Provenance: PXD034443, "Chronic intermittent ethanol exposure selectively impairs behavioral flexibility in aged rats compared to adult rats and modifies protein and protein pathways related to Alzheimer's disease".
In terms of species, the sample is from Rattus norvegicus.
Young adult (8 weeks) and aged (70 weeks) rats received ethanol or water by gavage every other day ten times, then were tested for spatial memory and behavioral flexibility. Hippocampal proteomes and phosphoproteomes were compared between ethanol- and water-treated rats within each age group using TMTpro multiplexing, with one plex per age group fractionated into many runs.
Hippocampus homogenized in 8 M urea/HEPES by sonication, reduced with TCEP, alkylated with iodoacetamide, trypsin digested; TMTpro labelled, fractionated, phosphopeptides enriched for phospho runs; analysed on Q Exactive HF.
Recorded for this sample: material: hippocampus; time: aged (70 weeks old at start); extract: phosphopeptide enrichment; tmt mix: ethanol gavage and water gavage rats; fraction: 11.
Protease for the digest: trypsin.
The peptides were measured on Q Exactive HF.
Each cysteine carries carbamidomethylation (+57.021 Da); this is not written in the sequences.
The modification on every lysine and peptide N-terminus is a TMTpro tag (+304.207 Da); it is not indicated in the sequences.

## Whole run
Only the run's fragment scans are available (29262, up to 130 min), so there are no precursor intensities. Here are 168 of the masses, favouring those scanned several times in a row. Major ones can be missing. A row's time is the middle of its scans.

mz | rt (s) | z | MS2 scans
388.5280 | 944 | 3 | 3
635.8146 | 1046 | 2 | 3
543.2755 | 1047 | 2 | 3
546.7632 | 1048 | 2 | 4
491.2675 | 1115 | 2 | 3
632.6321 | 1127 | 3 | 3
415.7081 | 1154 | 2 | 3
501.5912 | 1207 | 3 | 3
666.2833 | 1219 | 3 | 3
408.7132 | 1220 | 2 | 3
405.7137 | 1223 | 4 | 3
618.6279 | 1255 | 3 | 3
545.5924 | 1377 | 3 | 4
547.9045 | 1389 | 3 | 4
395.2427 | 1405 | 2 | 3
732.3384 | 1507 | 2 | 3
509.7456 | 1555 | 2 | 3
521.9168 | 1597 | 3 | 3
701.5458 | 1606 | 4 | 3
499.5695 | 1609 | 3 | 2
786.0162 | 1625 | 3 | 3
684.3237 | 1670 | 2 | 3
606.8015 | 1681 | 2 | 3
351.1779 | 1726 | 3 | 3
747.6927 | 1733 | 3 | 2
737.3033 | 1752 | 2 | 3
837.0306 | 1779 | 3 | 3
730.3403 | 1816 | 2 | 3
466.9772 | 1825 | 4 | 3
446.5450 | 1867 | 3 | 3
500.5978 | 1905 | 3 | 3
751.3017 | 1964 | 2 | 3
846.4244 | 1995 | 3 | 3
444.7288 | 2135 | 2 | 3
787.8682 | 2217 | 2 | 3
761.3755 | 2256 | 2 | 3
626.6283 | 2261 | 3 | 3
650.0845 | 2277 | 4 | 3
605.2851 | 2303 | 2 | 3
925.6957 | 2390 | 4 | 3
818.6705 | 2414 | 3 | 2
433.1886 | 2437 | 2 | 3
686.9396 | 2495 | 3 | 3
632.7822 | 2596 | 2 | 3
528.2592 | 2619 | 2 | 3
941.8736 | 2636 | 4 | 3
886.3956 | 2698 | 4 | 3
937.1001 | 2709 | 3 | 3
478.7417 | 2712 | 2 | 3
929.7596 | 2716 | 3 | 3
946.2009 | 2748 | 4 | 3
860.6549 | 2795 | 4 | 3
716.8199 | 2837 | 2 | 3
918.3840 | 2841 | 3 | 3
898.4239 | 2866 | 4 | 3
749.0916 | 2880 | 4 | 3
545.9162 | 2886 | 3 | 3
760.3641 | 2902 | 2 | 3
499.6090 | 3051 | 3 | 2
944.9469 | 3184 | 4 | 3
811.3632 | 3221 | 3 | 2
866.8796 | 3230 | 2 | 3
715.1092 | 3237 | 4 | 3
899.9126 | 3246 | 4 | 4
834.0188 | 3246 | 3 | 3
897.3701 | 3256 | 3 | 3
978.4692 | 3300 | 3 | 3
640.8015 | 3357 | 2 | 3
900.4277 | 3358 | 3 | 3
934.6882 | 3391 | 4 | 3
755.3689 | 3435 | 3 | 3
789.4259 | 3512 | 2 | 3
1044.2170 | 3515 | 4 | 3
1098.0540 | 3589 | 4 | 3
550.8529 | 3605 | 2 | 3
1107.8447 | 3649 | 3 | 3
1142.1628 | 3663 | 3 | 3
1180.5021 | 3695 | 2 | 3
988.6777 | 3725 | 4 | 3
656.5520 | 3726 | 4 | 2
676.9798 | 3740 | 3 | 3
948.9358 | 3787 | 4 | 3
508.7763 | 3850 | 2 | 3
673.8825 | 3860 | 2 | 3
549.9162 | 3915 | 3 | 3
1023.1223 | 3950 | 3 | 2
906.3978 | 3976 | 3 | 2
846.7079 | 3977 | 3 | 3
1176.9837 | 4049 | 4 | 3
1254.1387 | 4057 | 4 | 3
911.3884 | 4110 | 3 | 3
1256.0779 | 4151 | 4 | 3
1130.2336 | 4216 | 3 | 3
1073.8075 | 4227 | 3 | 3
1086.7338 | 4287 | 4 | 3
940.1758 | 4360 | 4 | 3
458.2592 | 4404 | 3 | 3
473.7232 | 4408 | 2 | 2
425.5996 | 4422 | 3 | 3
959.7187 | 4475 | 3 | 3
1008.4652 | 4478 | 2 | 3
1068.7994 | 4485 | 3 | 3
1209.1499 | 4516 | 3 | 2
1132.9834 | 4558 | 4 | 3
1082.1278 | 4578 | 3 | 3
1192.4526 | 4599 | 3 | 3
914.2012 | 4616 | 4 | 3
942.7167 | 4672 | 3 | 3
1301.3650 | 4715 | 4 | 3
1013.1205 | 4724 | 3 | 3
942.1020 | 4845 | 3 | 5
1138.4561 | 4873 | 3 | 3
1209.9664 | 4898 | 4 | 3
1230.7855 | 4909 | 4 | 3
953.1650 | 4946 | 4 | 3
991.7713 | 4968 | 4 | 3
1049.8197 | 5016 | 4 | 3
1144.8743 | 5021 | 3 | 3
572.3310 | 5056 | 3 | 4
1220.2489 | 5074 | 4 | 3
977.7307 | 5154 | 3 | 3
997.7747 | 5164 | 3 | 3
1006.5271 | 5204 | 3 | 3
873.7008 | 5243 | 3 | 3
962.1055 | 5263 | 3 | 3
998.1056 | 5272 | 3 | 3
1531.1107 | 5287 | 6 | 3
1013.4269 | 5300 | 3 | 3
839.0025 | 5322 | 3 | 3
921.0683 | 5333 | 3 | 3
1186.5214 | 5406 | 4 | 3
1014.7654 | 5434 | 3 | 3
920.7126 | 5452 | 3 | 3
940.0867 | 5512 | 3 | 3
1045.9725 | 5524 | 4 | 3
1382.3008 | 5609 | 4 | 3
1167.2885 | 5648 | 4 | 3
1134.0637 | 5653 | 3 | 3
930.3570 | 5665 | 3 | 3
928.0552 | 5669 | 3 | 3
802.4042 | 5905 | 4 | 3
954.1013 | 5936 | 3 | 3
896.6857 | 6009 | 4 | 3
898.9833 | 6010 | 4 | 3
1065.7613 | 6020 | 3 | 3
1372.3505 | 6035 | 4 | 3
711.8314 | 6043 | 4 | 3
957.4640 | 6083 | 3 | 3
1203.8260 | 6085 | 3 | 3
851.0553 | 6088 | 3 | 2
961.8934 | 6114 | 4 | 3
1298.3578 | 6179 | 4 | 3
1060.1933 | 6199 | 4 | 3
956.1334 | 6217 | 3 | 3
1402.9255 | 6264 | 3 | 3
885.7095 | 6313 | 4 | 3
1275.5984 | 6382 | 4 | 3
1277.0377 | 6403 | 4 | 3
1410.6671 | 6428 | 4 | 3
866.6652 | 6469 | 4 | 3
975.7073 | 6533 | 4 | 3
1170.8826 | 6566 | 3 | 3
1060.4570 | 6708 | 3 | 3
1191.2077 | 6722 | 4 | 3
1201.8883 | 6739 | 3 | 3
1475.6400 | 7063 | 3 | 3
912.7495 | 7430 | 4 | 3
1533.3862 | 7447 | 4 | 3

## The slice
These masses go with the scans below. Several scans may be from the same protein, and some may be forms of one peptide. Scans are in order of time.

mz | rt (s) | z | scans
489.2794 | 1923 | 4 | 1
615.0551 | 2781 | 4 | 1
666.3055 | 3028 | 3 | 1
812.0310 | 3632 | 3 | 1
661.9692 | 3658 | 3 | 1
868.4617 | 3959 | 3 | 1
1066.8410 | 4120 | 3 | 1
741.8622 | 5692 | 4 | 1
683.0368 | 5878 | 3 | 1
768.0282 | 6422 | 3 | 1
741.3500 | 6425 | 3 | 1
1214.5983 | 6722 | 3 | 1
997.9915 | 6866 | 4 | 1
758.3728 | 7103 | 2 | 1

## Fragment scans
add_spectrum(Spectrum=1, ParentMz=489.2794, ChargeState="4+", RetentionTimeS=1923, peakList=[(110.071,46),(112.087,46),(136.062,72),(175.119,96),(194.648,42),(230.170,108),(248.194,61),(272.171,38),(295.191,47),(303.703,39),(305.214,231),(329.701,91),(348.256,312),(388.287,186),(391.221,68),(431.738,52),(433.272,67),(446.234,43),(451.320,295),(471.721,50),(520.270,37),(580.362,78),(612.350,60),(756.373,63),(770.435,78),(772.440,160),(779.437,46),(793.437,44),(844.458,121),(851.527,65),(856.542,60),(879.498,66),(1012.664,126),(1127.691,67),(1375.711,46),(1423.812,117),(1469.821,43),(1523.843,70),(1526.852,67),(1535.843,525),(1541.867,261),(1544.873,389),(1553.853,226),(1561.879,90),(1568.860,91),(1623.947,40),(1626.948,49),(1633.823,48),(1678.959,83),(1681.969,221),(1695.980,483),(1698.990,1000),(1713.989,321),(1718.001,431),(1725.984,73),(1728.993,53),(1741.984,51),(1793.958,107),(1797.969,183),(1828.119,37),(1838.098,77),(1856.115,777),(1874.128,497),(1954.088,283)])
Top candidate: QRS[+79.9663]ADKEK (0.90)
Peaks accounted for: 451.320 = y1, 580.362 = y2, 1012.664 = y3, 1127.691 = y4, 433.272 = b1, 295.191 = b2 2+, 756.373 = b3, 471.721 = b5 2+, 329.701 = b3-H3PO4 2+, 844.458 = b5-H3PO4, 1954.088 = parent, 112.087 = immonium R-NH3, 305.214 = whole tag

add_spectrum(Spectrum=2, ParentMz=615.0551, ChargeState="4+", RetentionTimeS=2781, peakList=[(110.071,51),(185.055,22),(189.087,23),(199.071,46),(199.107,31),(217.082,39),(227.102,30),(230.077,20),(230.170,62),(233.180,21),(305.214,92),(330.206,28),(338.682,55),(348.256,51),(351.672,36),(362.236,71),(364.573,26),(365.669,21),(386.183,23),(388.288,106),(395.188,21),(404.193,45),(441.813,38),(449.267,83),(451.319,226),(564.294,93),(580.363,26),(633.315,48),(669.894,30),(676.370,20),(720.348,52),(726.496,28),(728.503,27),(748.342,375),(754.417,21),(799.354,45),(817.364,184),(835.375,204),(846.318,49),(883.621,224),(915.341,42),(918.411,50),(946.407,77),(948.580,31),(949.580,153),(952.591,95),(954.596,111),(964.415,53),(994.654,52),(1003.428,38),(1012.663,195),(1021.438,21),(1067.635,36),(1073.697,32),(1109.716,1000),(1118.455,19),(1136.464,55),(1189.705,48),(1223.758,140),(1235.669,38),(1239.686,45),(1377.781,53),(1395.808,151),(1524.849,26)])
Top candidate: GSDS[+79.9663]DSEGDNPEKK (0.99)
Peaks accounted for: 451.319 = y1, 883.621 = y2, 1012.663 = y3, 1109.716 = y4, 1223.758 = y5, 669.894 = y6 2+, 1395.808 = y7, 1524.849 = y8, 362.236 = b1, 449.267 = b2, 564.294 = b3, 846.318 = b5, 994.654 = y3-H2O, 754.417 = y8-NH3 2+, 633.315 = b4-H3PO4, 748.342 = b5-H3PO4, 835.375 = b6-H3PO4, 915.341 = b6-H2O, 964.415 = b7-H3PO4, 1021.438 = b8-H3PO4, 1136.464 = b9-H3PO4, 189.087 = internal SE-CO, 199.071 = internal SE-H2O, 199.107 = internal PE-CO, 217.082 = internal SE, 227.102 = internal PE, 230.077 = internal DN, 305.214 = whole tag

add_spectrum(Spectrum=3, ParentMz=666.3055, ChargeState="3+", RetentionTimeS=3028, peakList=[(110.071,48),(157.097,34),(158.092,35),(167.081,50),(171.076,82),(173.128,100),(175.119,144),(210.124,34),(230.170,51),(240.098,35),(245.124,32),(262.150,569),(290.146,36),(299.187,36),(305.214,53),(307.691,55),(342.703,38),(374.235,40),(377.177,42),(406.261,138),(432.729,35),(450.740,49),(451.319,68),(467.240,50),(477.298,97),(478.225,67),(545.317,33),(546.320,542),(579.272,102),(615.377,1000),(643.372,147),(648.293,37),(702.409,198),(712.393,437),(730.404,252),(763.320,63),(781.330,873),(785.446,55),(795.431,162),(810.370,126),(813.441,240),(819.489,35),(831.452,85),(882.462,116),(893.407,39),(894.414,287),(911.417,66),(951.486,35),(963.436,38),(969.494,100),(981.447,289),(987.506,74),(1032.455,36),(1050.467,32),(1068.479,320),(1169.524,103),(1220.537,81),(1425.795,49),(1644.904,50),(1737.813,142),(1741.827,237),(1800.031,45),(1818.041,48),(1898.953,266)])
Top candidate: TAS[+79.9663]PSTSSIDSTTDSR (0.99)
Peaks accounted for: 175.119 = y1, 262.150 = y2, 377.177 = y3, 478.225 = y4, 579.272 = y5, 781.330 = y7, 894.414 = y8, 981.447 = y9, 1068.479 = y10, 1169.524 = y11, 406.261 = b1, 477.298 = b2, 158.092 = y1-NH3, 245.124 = y2-NH3, 648.293 = y6-H2O, 763.320 = y7-H2O, 963.436 = y9-H2O, 1050.467 = y10-H2O, 546.320 = b3-H3PO4, 643.372 = b4-H3PO4, 730.404 = b5-H3PO4, 810.370 = b5-H2O, 831.452 = b6-H3PO4, 911.417 = b6-H2O, 305.214 = whole tag

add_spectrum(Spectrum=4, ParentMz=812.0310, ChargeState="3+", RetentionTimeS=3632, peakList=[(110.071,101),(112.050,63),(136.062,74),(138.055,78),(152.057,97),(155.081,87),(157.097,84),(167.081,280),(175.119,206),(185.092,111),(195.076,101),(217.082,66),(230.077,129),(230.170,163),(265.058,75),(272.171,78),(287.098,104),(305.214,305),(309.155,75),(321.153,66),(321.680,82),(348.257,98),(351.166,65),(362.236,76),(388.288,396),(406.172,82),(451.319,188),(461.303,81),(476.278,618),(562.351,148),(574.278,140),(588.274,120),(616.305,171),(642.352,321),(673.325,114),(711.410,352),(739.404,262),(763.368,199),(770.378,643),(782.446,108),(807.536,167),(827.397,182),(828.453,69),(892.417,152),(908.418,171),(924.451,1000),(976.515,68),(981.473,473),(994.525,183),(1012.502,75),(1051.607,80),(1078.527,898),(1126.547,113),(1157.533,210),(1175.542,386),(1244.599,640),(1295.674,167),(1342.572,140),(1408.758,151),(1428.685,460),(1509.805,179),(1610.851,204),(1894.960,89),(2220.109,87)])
Top candidate: GNPS[+79.9663]PAPSPS[+79.9663]PGPGPGPGASER (0.98)
Peaks accounted for: 175.119 = y1, 616.305 = y6, 673.325 = y7, 770.378 = y8, 827.397 = y9, 924.451 = y10, 981.473 = y11, 1078.527 = y12, 1342.572 = y14, 362.236 = b1, 476.278 = b2, 908.418 = b6, 574.278 = y13-H3PO4 2+, 1244.599 = y14-H3PO4, 1428.685 = y16-H3PO4, 642.352 = b4-H3PO4, 739.404 = b5-H3PO4, 994.525 = b8-H3PO4, 155.081 = internal PG, 157.097 = internal PS-CO, 167.081 = internal PS-H2O, 185.092 = internal PS, 217.082 = internal SE, 265.058 = internal PS[+79.9663], 309.155 = internal PGPG, 305.214 = whole tag

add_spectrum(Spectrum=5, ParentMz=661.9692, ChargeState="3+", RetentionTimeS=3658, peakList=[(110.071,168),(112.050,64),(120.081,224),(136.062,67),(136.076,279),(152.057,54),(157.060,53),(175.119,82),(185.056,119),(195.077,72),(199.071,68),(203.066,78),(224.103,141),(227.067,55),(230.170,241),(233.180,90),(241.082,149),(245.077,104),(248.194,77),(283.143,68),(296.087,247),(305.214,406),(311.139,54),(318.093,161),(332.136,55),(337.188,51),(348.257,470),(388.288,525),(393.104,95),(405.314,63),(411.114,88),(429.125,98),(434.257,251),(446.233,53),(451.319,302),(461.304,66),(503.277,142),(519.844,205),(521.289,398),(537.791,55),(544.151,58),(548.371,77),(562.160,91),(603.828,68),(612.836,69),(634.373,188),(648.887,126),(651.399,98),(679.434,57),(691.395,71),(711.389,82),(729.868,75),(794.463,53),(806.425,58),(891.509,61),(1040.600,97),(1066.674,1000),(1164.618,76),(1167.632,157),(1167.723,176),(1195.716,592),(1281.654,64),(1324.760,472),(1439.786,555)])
Top candidate: ESLKEEDES[+79.9663]DD (0.99)
Peaks accounted for: 434.257 = b1, 521.289 = b2, 634.373 = b3, 1066.674 = b4, 1195.716 = b5, 1324.760 = b6, 1439.786 = b7, 318.093 = y3-H3PO4, 562.160 = y5-H3PO4, 503.277 = b2-H2O, 711.389 = b7-H2O 2+, 1167.723 = a5, 691.395 = internal KEE, 806.425 = internal KEED, 305.214 = whole tag

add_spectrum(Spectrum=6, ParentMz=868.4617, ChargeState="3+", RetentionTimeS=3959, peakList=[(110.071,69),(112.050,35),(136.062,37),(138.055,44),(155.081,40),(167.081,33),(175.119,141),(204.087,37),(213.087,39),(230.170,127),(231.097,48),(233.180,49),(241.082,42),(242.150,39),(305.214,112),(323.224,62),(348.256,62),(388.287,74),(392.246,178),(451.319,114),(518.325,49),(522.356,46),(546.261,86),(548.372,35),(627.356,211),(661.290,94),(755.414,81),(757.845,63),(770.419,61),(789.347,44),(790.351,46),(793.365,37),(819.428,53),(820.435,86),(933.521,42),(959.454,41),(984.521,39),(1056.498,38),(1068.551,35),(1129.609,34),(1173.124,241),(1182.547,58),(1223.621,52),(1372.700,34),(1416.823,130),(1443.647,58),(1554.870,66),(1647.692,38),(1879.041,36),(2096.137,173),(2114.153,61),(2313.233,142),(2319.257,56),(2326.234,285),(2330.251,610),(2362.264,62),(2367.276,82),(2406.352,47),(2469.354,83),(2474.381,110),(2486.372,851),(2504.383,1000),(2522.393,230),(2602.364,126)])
Top candidate: SPTTELSS[+79.9663]KTQQPGGQLR (0.50) or SPTTELS[+79.9663]SKTQQPGGQLR (0.35)
The site of the modification is ambiguous.
Fragments explained for the first candidate: 175.119 = y1, 627.356 = y6, 755.414 = y7, 984.521 = y9, 1416.823 = y10, 392.246 = b1, 820.435 = b5, 933.521 = b6, 2114.153 = y17-H3PO4, 1879.041 = b12-H3PO4, 305.214 = whole tag

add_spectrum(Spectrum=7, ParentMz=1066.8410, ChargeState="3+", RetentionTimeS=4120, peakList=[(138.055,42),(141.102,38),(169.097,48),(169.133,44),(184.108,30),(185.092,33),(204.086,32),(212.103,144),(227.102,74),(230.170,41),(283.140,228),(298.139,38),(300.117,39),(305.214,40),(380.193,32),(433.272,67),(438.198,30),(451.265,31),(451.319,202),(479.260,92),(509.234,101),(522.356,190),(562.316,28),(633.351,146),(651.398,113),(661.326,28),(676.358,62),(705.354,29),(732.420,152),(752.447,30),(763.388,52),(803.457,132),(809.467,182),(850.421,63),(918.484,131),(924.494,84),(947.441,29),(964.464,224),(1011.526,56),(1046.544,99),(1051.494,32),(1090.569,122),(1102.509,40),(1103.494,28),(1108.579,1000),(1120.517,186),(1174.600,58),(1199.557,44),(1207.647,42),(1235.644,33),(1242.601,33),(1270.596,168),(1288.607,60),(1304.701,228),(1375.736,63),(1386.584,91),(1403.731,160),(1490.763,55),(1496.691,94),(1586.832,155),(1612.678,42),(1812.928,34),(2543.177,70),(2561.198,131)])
Top candidate: QENSSNSS[+79.9663]PAPEPNAPVPSDGTEAK (0.98)
Peaks accounted for: 451.319 = y1, 522.356 = y2, 651.398 = y3, 752.447 = y4, 809.467 = y5, 924.494 = y6, 1011.526 = y7, 1108.579 = y8, 1207.647 = y9, 1304.701 = y10, 1375.736 = y11, 1586.832 = y13, 1812.928 = y15, 433.272 = b1, 562.316 = b2, 676.358 = b3, 763.388 = b4, 850.421 = b5, 964.464 = b6, 1051.494 = b7, 1386.584 = b10, 1612.678 = b12, 1090.569 = y8-H2O, 947.441 = b6-NH3, 1120.517 = b8-H3PO4, 1288.607 = b10-H3PO4, 141.102 = internal PA-CO, 169.097 = internal PA, 184.108 = internal PN-CO, 185.092 = internal PS, 212.103 = internal PN, 227.102 = internal PE, 283.140 = internal PNA, 298.139 = internal APE, 300.117 = internal PSD, 380.193 = internal PNAP, 438.198 = internal PEPN, 479.260 = internal PNAPV, 509.234 = internal PEPNA, 305.214 = whole tag

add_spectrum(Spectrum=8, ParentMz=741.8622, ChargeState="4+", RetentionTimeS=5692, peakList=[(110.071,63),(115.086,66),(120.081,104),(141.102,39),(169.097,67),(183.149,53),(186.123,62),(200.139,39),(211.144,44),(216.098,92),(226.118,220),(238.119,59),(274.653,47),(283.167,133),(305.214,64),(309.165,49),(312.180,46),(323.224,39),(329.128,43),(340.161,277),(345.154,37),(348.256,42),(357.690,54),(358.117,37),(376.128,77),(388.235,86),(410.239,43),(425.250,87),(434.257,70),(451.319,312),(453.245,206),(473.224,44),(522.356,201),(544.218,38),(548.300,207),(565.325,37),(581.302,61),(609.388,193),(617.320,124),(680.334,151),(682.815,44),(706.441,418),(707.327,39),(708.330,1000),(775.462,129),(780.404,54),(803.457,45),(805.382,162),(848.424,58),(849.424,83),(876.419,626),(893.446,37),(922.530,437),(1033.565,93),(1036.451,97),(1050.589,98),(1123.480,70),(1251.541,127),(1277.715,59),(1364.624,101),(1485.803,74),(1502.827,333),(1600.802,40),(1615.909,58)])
Top candidate: ENCPACSQLPQNIQFS[+79.9663]PSAK (0.99)
Peaks accounted for: 451.319 = y1, 522.356 = y2, 609.388 = y3, 706.441 = y4, 1600.802 = y11, 434.257 = b1, 548.300 = b2, 708.330 = b3, 805.382 = b4, 876.419 = b5, 1036.451 = b6, 1123.480 = b7, 1251.541 = b8, 1364.624 = b9, 775.462 = y5-H3PO4, 388.235 = y5-H3PO4 2+, 922.530 = y6-H3PO4, 1050.589 = y7-H3PO4, 1277.715 = y9-H3PO4, 1502.827 = y11-H3PO4, 1615.909 = y12-H3PO4, 680.334 = a3, 848.424 = a5, 141.102 = internal PA-CO, 169.097 = internal PA, 183.149 = internal LP-CO, 211.144 = internal LP, 216.098 = internal SQ, 226.118 = internal PQ, 329.128 = internal CPA, 340.161 = internal PQN, 358.117 = internal CSQ-H2O, 376.128 = internal CSQ, 453.245 = internal LPQN, 544.218 = internal PACSQ, 581.302 = internal PQNIQ, 120.081 = immonium F, 305.214 = whole tag

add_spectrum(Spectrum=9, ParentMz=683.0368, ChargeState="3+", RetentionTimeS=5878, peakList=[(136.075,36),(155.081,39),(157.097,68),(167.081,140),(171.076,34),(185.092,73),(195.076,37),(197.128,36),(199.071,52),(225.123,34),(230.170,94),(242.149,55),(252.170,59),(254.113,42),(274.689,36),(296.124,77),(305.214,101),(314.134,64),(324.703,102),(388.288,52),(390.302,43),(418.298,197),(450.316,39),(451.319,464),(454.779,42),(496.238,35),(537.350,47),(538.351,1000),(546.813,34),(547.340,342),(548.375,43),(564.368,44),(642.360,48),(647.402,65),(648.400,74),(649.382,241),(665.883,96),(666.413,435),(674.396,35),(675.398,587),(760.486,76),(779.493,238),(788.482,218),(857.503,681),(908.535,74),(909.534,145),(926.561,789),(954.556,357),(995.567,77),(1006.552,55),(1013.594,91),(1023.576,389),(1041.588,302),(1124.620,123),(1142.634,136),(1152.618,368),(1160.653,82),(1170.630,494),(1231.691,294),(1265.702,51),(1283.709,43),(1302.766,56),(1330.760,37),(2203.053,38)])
Top candidate: LEQLS[+79.9663]PSELQSK (0.99)
Peaks accounted for: 451.319 = y1, 538.351 = y2, 666.413 = y3, 779.493 = y4, 908.535 = y5, 995.567 = y6, 546.813 = y7 2+, 418.298 = b1, 547.340 = b2, 675.398 = b3, 788.482 = b4, 648.400 = y3-H2O, 649.382 = y3-NH3, 324.703 = y3-H2O 2+, 857.503 = b5-H3PO4, 954.556 = b6-H3PO4, 1041.588 = b7-H3PO4, 1170.630 = b8-H3PO4, 1283.709 = b9-H3PO4, 390.302 = a1, 647.402 = a3, 760.486 = a4, 157.097 = internal PS-CO, 167.081 = internal PS-H2O, 185.092 = internal PS, 242.149 = internal QL, 296.124 = internal PSE-H2O, 314.134 = internal PSE, 305.214 = whole tag

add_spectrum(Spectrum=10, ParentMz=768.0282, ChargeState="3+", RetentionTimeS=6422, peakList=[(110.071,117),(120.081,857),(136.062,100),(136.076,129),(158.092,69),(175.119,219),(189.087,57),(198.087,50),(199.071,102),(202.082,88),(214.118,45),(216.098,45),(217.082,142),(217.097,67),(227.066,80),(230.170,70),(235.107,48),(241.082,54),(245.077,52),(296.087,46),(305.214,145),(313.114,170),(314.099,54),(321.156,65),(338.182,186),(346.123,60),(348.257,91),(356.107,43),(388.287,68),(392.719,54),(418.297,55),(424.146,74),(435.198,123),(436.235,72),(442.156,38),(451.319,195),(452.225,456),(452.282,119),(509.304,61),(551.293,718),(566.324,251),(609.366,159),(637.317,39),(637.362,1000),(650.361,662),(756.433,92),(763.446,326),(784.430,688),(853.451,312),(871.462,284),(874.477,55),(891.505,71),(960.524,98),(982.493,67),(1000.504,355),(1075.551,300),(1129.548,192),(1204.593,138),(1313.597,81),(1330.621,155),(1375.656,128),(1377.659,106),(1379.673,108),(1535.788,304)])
Top candidate: FGGAFSEEDS[+79.9663]QLVVNYR (0.99)
Peaks accounted for: 175.119 = y1, 338.182 = y2, 452.225 = y3, 551.293 = y4, 650.361 = y5, 763.446 = y6, 891.505 = y7, 452.282 = b1, 509.304 = b2, 566.324 = b3, 637.362 = b4, 784.430 = b5, 871.462 = b6, 1000.504 = b7, 1129.548 = b8, 158.092 = y1-NH3, 321.156 = y2-NH3, 435.198 = y3-NH3, 874.477 = y7-NH3, 960.524 = y8-H3PO4, 1075.551 = y9-H3PO4, 1204.593 = y10-H3PO4, 853.451 = b6-H2O, 982.493 = b7-H2O, 1313.597 = b10-H3PO4, 609.366 = a4, 756.433 = a5, 189.087 = internal SE-CO, 199.071 = internal SE-H2O, 214.118 = internal VN, 217.082 = internal SE, 217.097 = internal FS-H2O, 227.066 = internal ED-H2O, 235.107 = internal FS, 245.077 = internal ED, 346.123 = internal SEE, 120.081 = immonium F, 136.076 = immonium Y, 305.214 = whole tag

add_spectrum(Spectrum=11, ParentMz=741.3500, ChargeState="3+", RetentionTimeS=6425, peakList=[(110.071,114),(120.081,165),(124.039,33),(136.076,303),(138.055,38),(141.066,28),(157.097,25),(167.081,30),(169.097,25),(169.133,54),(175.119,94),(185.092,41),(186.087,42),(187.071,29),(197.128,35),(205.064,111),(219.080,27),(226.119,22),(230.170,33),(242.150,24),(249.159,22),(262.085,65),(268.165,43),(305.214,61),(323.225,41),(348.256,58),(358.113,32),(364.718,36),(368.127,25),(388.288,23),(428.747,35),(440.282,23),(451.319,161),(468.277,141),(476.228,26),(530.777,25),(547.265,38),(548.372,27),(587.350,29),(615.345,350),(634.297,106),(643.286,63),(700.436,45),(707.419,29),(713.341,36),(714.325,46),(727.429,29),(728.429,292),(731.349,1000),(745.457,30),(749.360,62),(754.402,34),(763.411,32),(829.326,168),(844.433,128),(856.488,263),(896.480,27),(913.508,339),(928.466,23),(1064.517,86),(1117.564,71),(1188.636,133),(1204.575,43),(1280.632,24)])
Top candidate: YFLQGM[+15.9949]GYIPSAS[+79.9663]MTR (0.65) or YFLQGM[+15.9949]GYIPSASMT[+79.9663]R (0.30)
The site of the modification is ambiguous.
Fragments explained for the first candidate: 175.119 = y1, 829.326 = y7, 468.277 = b1, 615.345 = b2, 728.429 = b3, 856.488 = b4, 913.508 = b5, 1117.564 = b7, 1280.632 = b8, 476.228 = y4-H3PO4, 547.265 = y5-H3PO4, 634.297 = y6-H3PO4, 731.349 = y7-H3PO4, 844.433 = y8-H3PO4, 1064.517 = y10-H3PO4, 896.480 = b5-NH3, 440.282 = a1, 587.350 = a2, 700.436 = a3, 157.097 = internal PS-CO, 167.081 = internal PS-H2O, 185.092 = internal PS, 186.087 = internal QG, 205.064 = internal GM[+15.9949], 242.150 = internal LQ, 262.085 = internal GM[+15.9949]G, 368.127 = internal M[+15.9949]GY, 120.081 = immonium F, 136.076 = immonium Y, 305.214 = whole tag

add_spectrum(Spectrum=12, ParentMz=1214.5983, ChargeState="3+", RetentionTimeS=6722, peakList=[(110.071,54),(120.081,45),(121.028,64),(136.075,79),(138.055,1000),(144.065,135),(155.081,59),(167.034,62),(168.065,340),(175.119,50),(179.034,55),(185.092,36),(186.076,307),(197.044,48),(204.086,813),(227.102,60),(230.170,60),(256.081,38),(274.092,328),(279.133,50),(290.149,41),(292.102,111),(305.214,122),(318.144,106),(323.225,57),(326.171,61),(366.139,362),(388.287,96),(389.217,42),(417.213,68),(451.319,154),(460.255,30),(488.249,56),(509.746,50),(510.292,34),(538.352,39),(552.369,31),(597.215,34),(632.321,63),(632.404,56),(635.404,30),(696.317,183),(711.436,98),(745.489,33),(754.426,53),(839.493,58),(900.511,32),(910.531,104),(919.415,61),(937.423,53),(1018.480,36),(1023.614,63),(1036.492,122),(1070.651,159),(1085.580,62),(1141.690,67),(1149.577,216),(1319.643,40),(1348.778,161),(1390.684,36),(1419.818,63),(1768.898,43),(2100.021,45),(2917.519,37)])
Top candidate: M[+15.9949]EDPGSVLSTACGT[+79.9663]PGYVAPEVLAQKPY (0.50) or M[+15.9949]EDPGSVLS[+79.9663]TACGTPGYVAPEVLAQKPY (0.20) or M[+15.9949]EDPGSVLST[+79.9663]ACGTPGYVAPEVLAQKPY (0.15)
The site of the modification is ambiguous.
Fragments explained for the first candidate: 279.133 = y2, 711.436 = y3, 839.493 = y4, 910.531 = y5, 1023.614 = y6, 1348.778 = y9, 1419.818 = y10, 696.317 = b3, 937.423 = b6, 1036.492 = b7, 1149.577 = b8, 632.321 = b3-CH4SO, 919.415 = b6-H2O, 1018.480 = b7-H2O, 1085.580 = b8-CH4SO, 1319.643 = b10-H2O, 1390.684 = b11-H2O, 136.075 = immonium Y, 305.214 = whole tag

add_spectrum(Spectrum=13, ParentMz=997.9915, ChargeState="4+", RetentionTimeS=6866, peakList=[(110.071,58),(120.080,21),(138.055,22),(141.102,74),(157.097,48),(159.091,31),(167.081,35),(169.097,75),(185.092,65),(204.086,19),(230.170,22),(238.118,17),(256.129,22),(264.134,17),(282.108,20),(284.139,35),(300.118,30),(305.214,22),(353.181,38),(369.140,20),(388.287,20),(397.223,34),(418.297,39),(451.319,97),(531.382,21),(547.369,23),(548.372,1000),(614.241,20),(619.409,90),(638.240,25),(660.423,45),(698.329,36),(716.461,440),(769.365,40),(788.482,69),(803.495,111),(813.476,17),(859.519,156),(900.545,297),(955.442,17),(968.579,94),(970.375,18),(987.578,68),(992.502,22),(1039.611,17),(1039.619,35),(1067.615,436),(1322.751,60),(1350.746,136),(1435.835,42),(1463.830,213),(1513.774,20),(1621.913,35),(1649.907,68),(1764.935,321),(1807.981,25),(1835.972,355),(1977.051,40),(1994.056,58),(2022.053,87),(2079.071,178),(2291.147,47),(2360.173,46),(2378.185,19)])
Top candidate: LLEQAHAPWLWDAWGPDSPSDS[+79.9663]SASPSPAPK (0.25) or LLEQAHAPWLWDAWGPDSPS[+79.9663]DSSASPSPAPK (0.25) or LLEQAHAPWLWDAWGPDSPSDSS[+79.9663]ASPSPAPK (0.25) or LLEQAHAPWLWDAWGPDS[+79.9663]PSDSSASPSPAPK (0.15)
The site of the modification is ambiguous.
Fragments explained for the first candidate: 451.319 = y1, 548.372 = y2, 619.409 = y3, 716.461 = y4, 803.495 = y5, 900.545 = y6, 987.578 = y7, 418.297 = b1, 531.382 = b2, 660.423 = b3, 788.482 = b4, 859.519 = b5, 1067.615 = b7, 1350.746 = b9, 1463.830 = b10, 1649.907 = b11, 1764.935 = b12, 1835.972 = b13, 2022.053 = b14, 2079.071 = b15, 2291.147 = b17, 2378.185 = b18, 1513.774 = y13-H3PO4, 2360.173 = b18-H2O, 1039.619 = a7, 1322.751 = a9, 1435.835 = a10, 1621.913 = a11, 1807.981 = a13, 1994.056 = a14, 141.102 = internal AP-CO, 157.097 = internal SP-CO, 167.081 = internal SP-H2O, 169.097 = internal AP, 185.092 = internal SP, 238.118 = internal ASP-H2O, 256.129 = internal ASP, 282.108 = internal PDS-H2O, 284.139 = internal PW, 300.118 = internal PDS, 353.181 = internal PSPA, 397.223 = internal PWL, 698.329 = internal PWLWD, 769.365 = internal PWLWDA, 110.071 = immonium H, 159.091 = immonium W, 305.214 = whole tag

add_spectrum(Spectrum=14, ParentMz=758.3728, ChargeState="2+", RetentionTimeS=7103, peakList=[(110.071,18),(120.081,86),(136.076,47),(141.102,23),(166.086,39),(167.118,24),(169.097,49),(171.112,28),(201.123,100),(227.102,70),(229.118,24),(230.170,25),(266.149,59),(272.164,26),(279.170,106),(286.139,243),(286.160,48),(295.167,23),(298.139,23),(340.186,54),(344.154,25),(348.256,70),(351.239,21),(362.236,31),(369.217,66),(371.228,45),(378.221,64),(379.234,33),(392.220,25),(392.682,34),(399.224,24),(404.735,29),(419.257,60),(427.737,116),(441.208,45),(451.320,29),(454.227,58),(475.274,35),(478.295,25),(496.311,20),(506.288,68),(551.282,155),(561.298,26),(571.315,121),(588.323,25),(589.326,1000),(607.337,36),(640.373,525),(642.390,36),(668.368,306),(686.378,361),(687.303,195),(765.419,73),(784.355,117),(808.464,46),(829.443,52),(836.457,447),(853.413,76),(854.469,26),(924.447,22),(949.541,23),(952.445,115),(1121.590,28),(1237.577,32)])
Top candidate: GGST[+79.9663]PPALGDLF (0.95)
Peaks accounted for: 166.086 = y1, 279.170 = y2, 829.443 = y8, 362.236 = b1, 419.257 = b2, 506.288 = b3, 687.303 = b4, 784.355 = b5, 952.445 = b7, 1237.577 = b10, 589.326 = b4-H3PO4, 686.378 = b5-H3PO4, 854.469 = b7-H3PO4, 478.295 = a3, 924.447 = a7, 266.149 = internal PPA, 286.139 = internal LGD, 379.234 = internal PPAL, 399.224 = internal LGDL, 454.227 = internal PALGD, 551.282 = internal PPALGD, 120.081 = immonium F

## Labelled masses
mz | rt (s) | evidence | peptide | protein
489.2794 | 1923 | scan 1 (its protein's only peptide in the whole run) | QRS[+79.9663]ADKEK | Ptpn6 (rests on one peptide)
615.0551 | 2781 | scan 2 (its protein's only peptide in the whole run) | GSDS[+79.9663]DSEGDNPEKK | Vps4a (rests on one peptide)
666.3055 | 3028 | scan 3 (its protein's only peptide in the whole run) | TAS[+79.9663]PSTSSIDSTTDSR | Acap3 (rests on one peptide)
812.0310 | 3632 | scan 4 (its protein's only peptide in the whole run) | GNPS[+79.9663]PAPSPS[+79.9663]PGPGPGPGASER | Slc7a10 (rests on one peptide)
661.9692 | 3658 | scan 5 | ESLKEEDES[+79.9663]DD | Psma3
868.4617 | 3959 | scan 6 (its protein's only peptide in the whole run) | SPTTELSS[+79.9663]KTQQPGGQLR (site uncertain) | Wipf3 (rests on one peptide)
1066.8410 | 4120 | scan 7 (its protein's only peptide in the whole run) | QENSSNSS[+79.9663]PAPEPNAPVPSDGTEAK | Bcl7a (rests on one peptide)
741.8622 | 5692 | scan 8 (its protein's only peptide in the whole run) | ENCPACSQLPQNIQFS[+79.9663]PSAK | Uba3 (rests on one peptide)
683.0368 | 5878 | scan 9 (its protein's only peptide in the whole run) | LEQLS[+79.9663]PSELQSK | Selenoo (rests on one peptide)
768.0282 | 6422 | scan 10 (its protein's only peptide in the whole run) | FGGAFSEEDS[+79.9663]QLVVNYR | Mertk (rests on one peptide)
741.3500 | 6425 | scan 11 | YFLQGM[+15.9949]GYIPSAS[+79.9663]MTR (site uncertain) | Ndrg3
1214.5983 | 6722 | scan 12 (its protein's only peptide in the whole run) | M[+15.9949]EDPGSVLSTACGT[+79.9663]PGYVAPEVLAQKPY (site uncertain) | Camk1 (rests on one peptide)
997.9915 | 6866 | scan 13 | LLEQAHAPWLWDAWGPDSPSDS[+79.9663]SASPSPAPK (site uncertain) | Ccsap
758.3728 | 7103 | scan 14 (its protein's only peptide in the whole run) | GGST[+79.9663]PPALGDLF | Wipf3 (rests on one peptide)

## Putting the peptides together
- Scans 6 and 14: 2 peptides of WAS/WASL-interacting protein family member 3 (Wipf3, Q9Z0G8). These scans cover residues 92-103 and 394-411 of its 485 residues.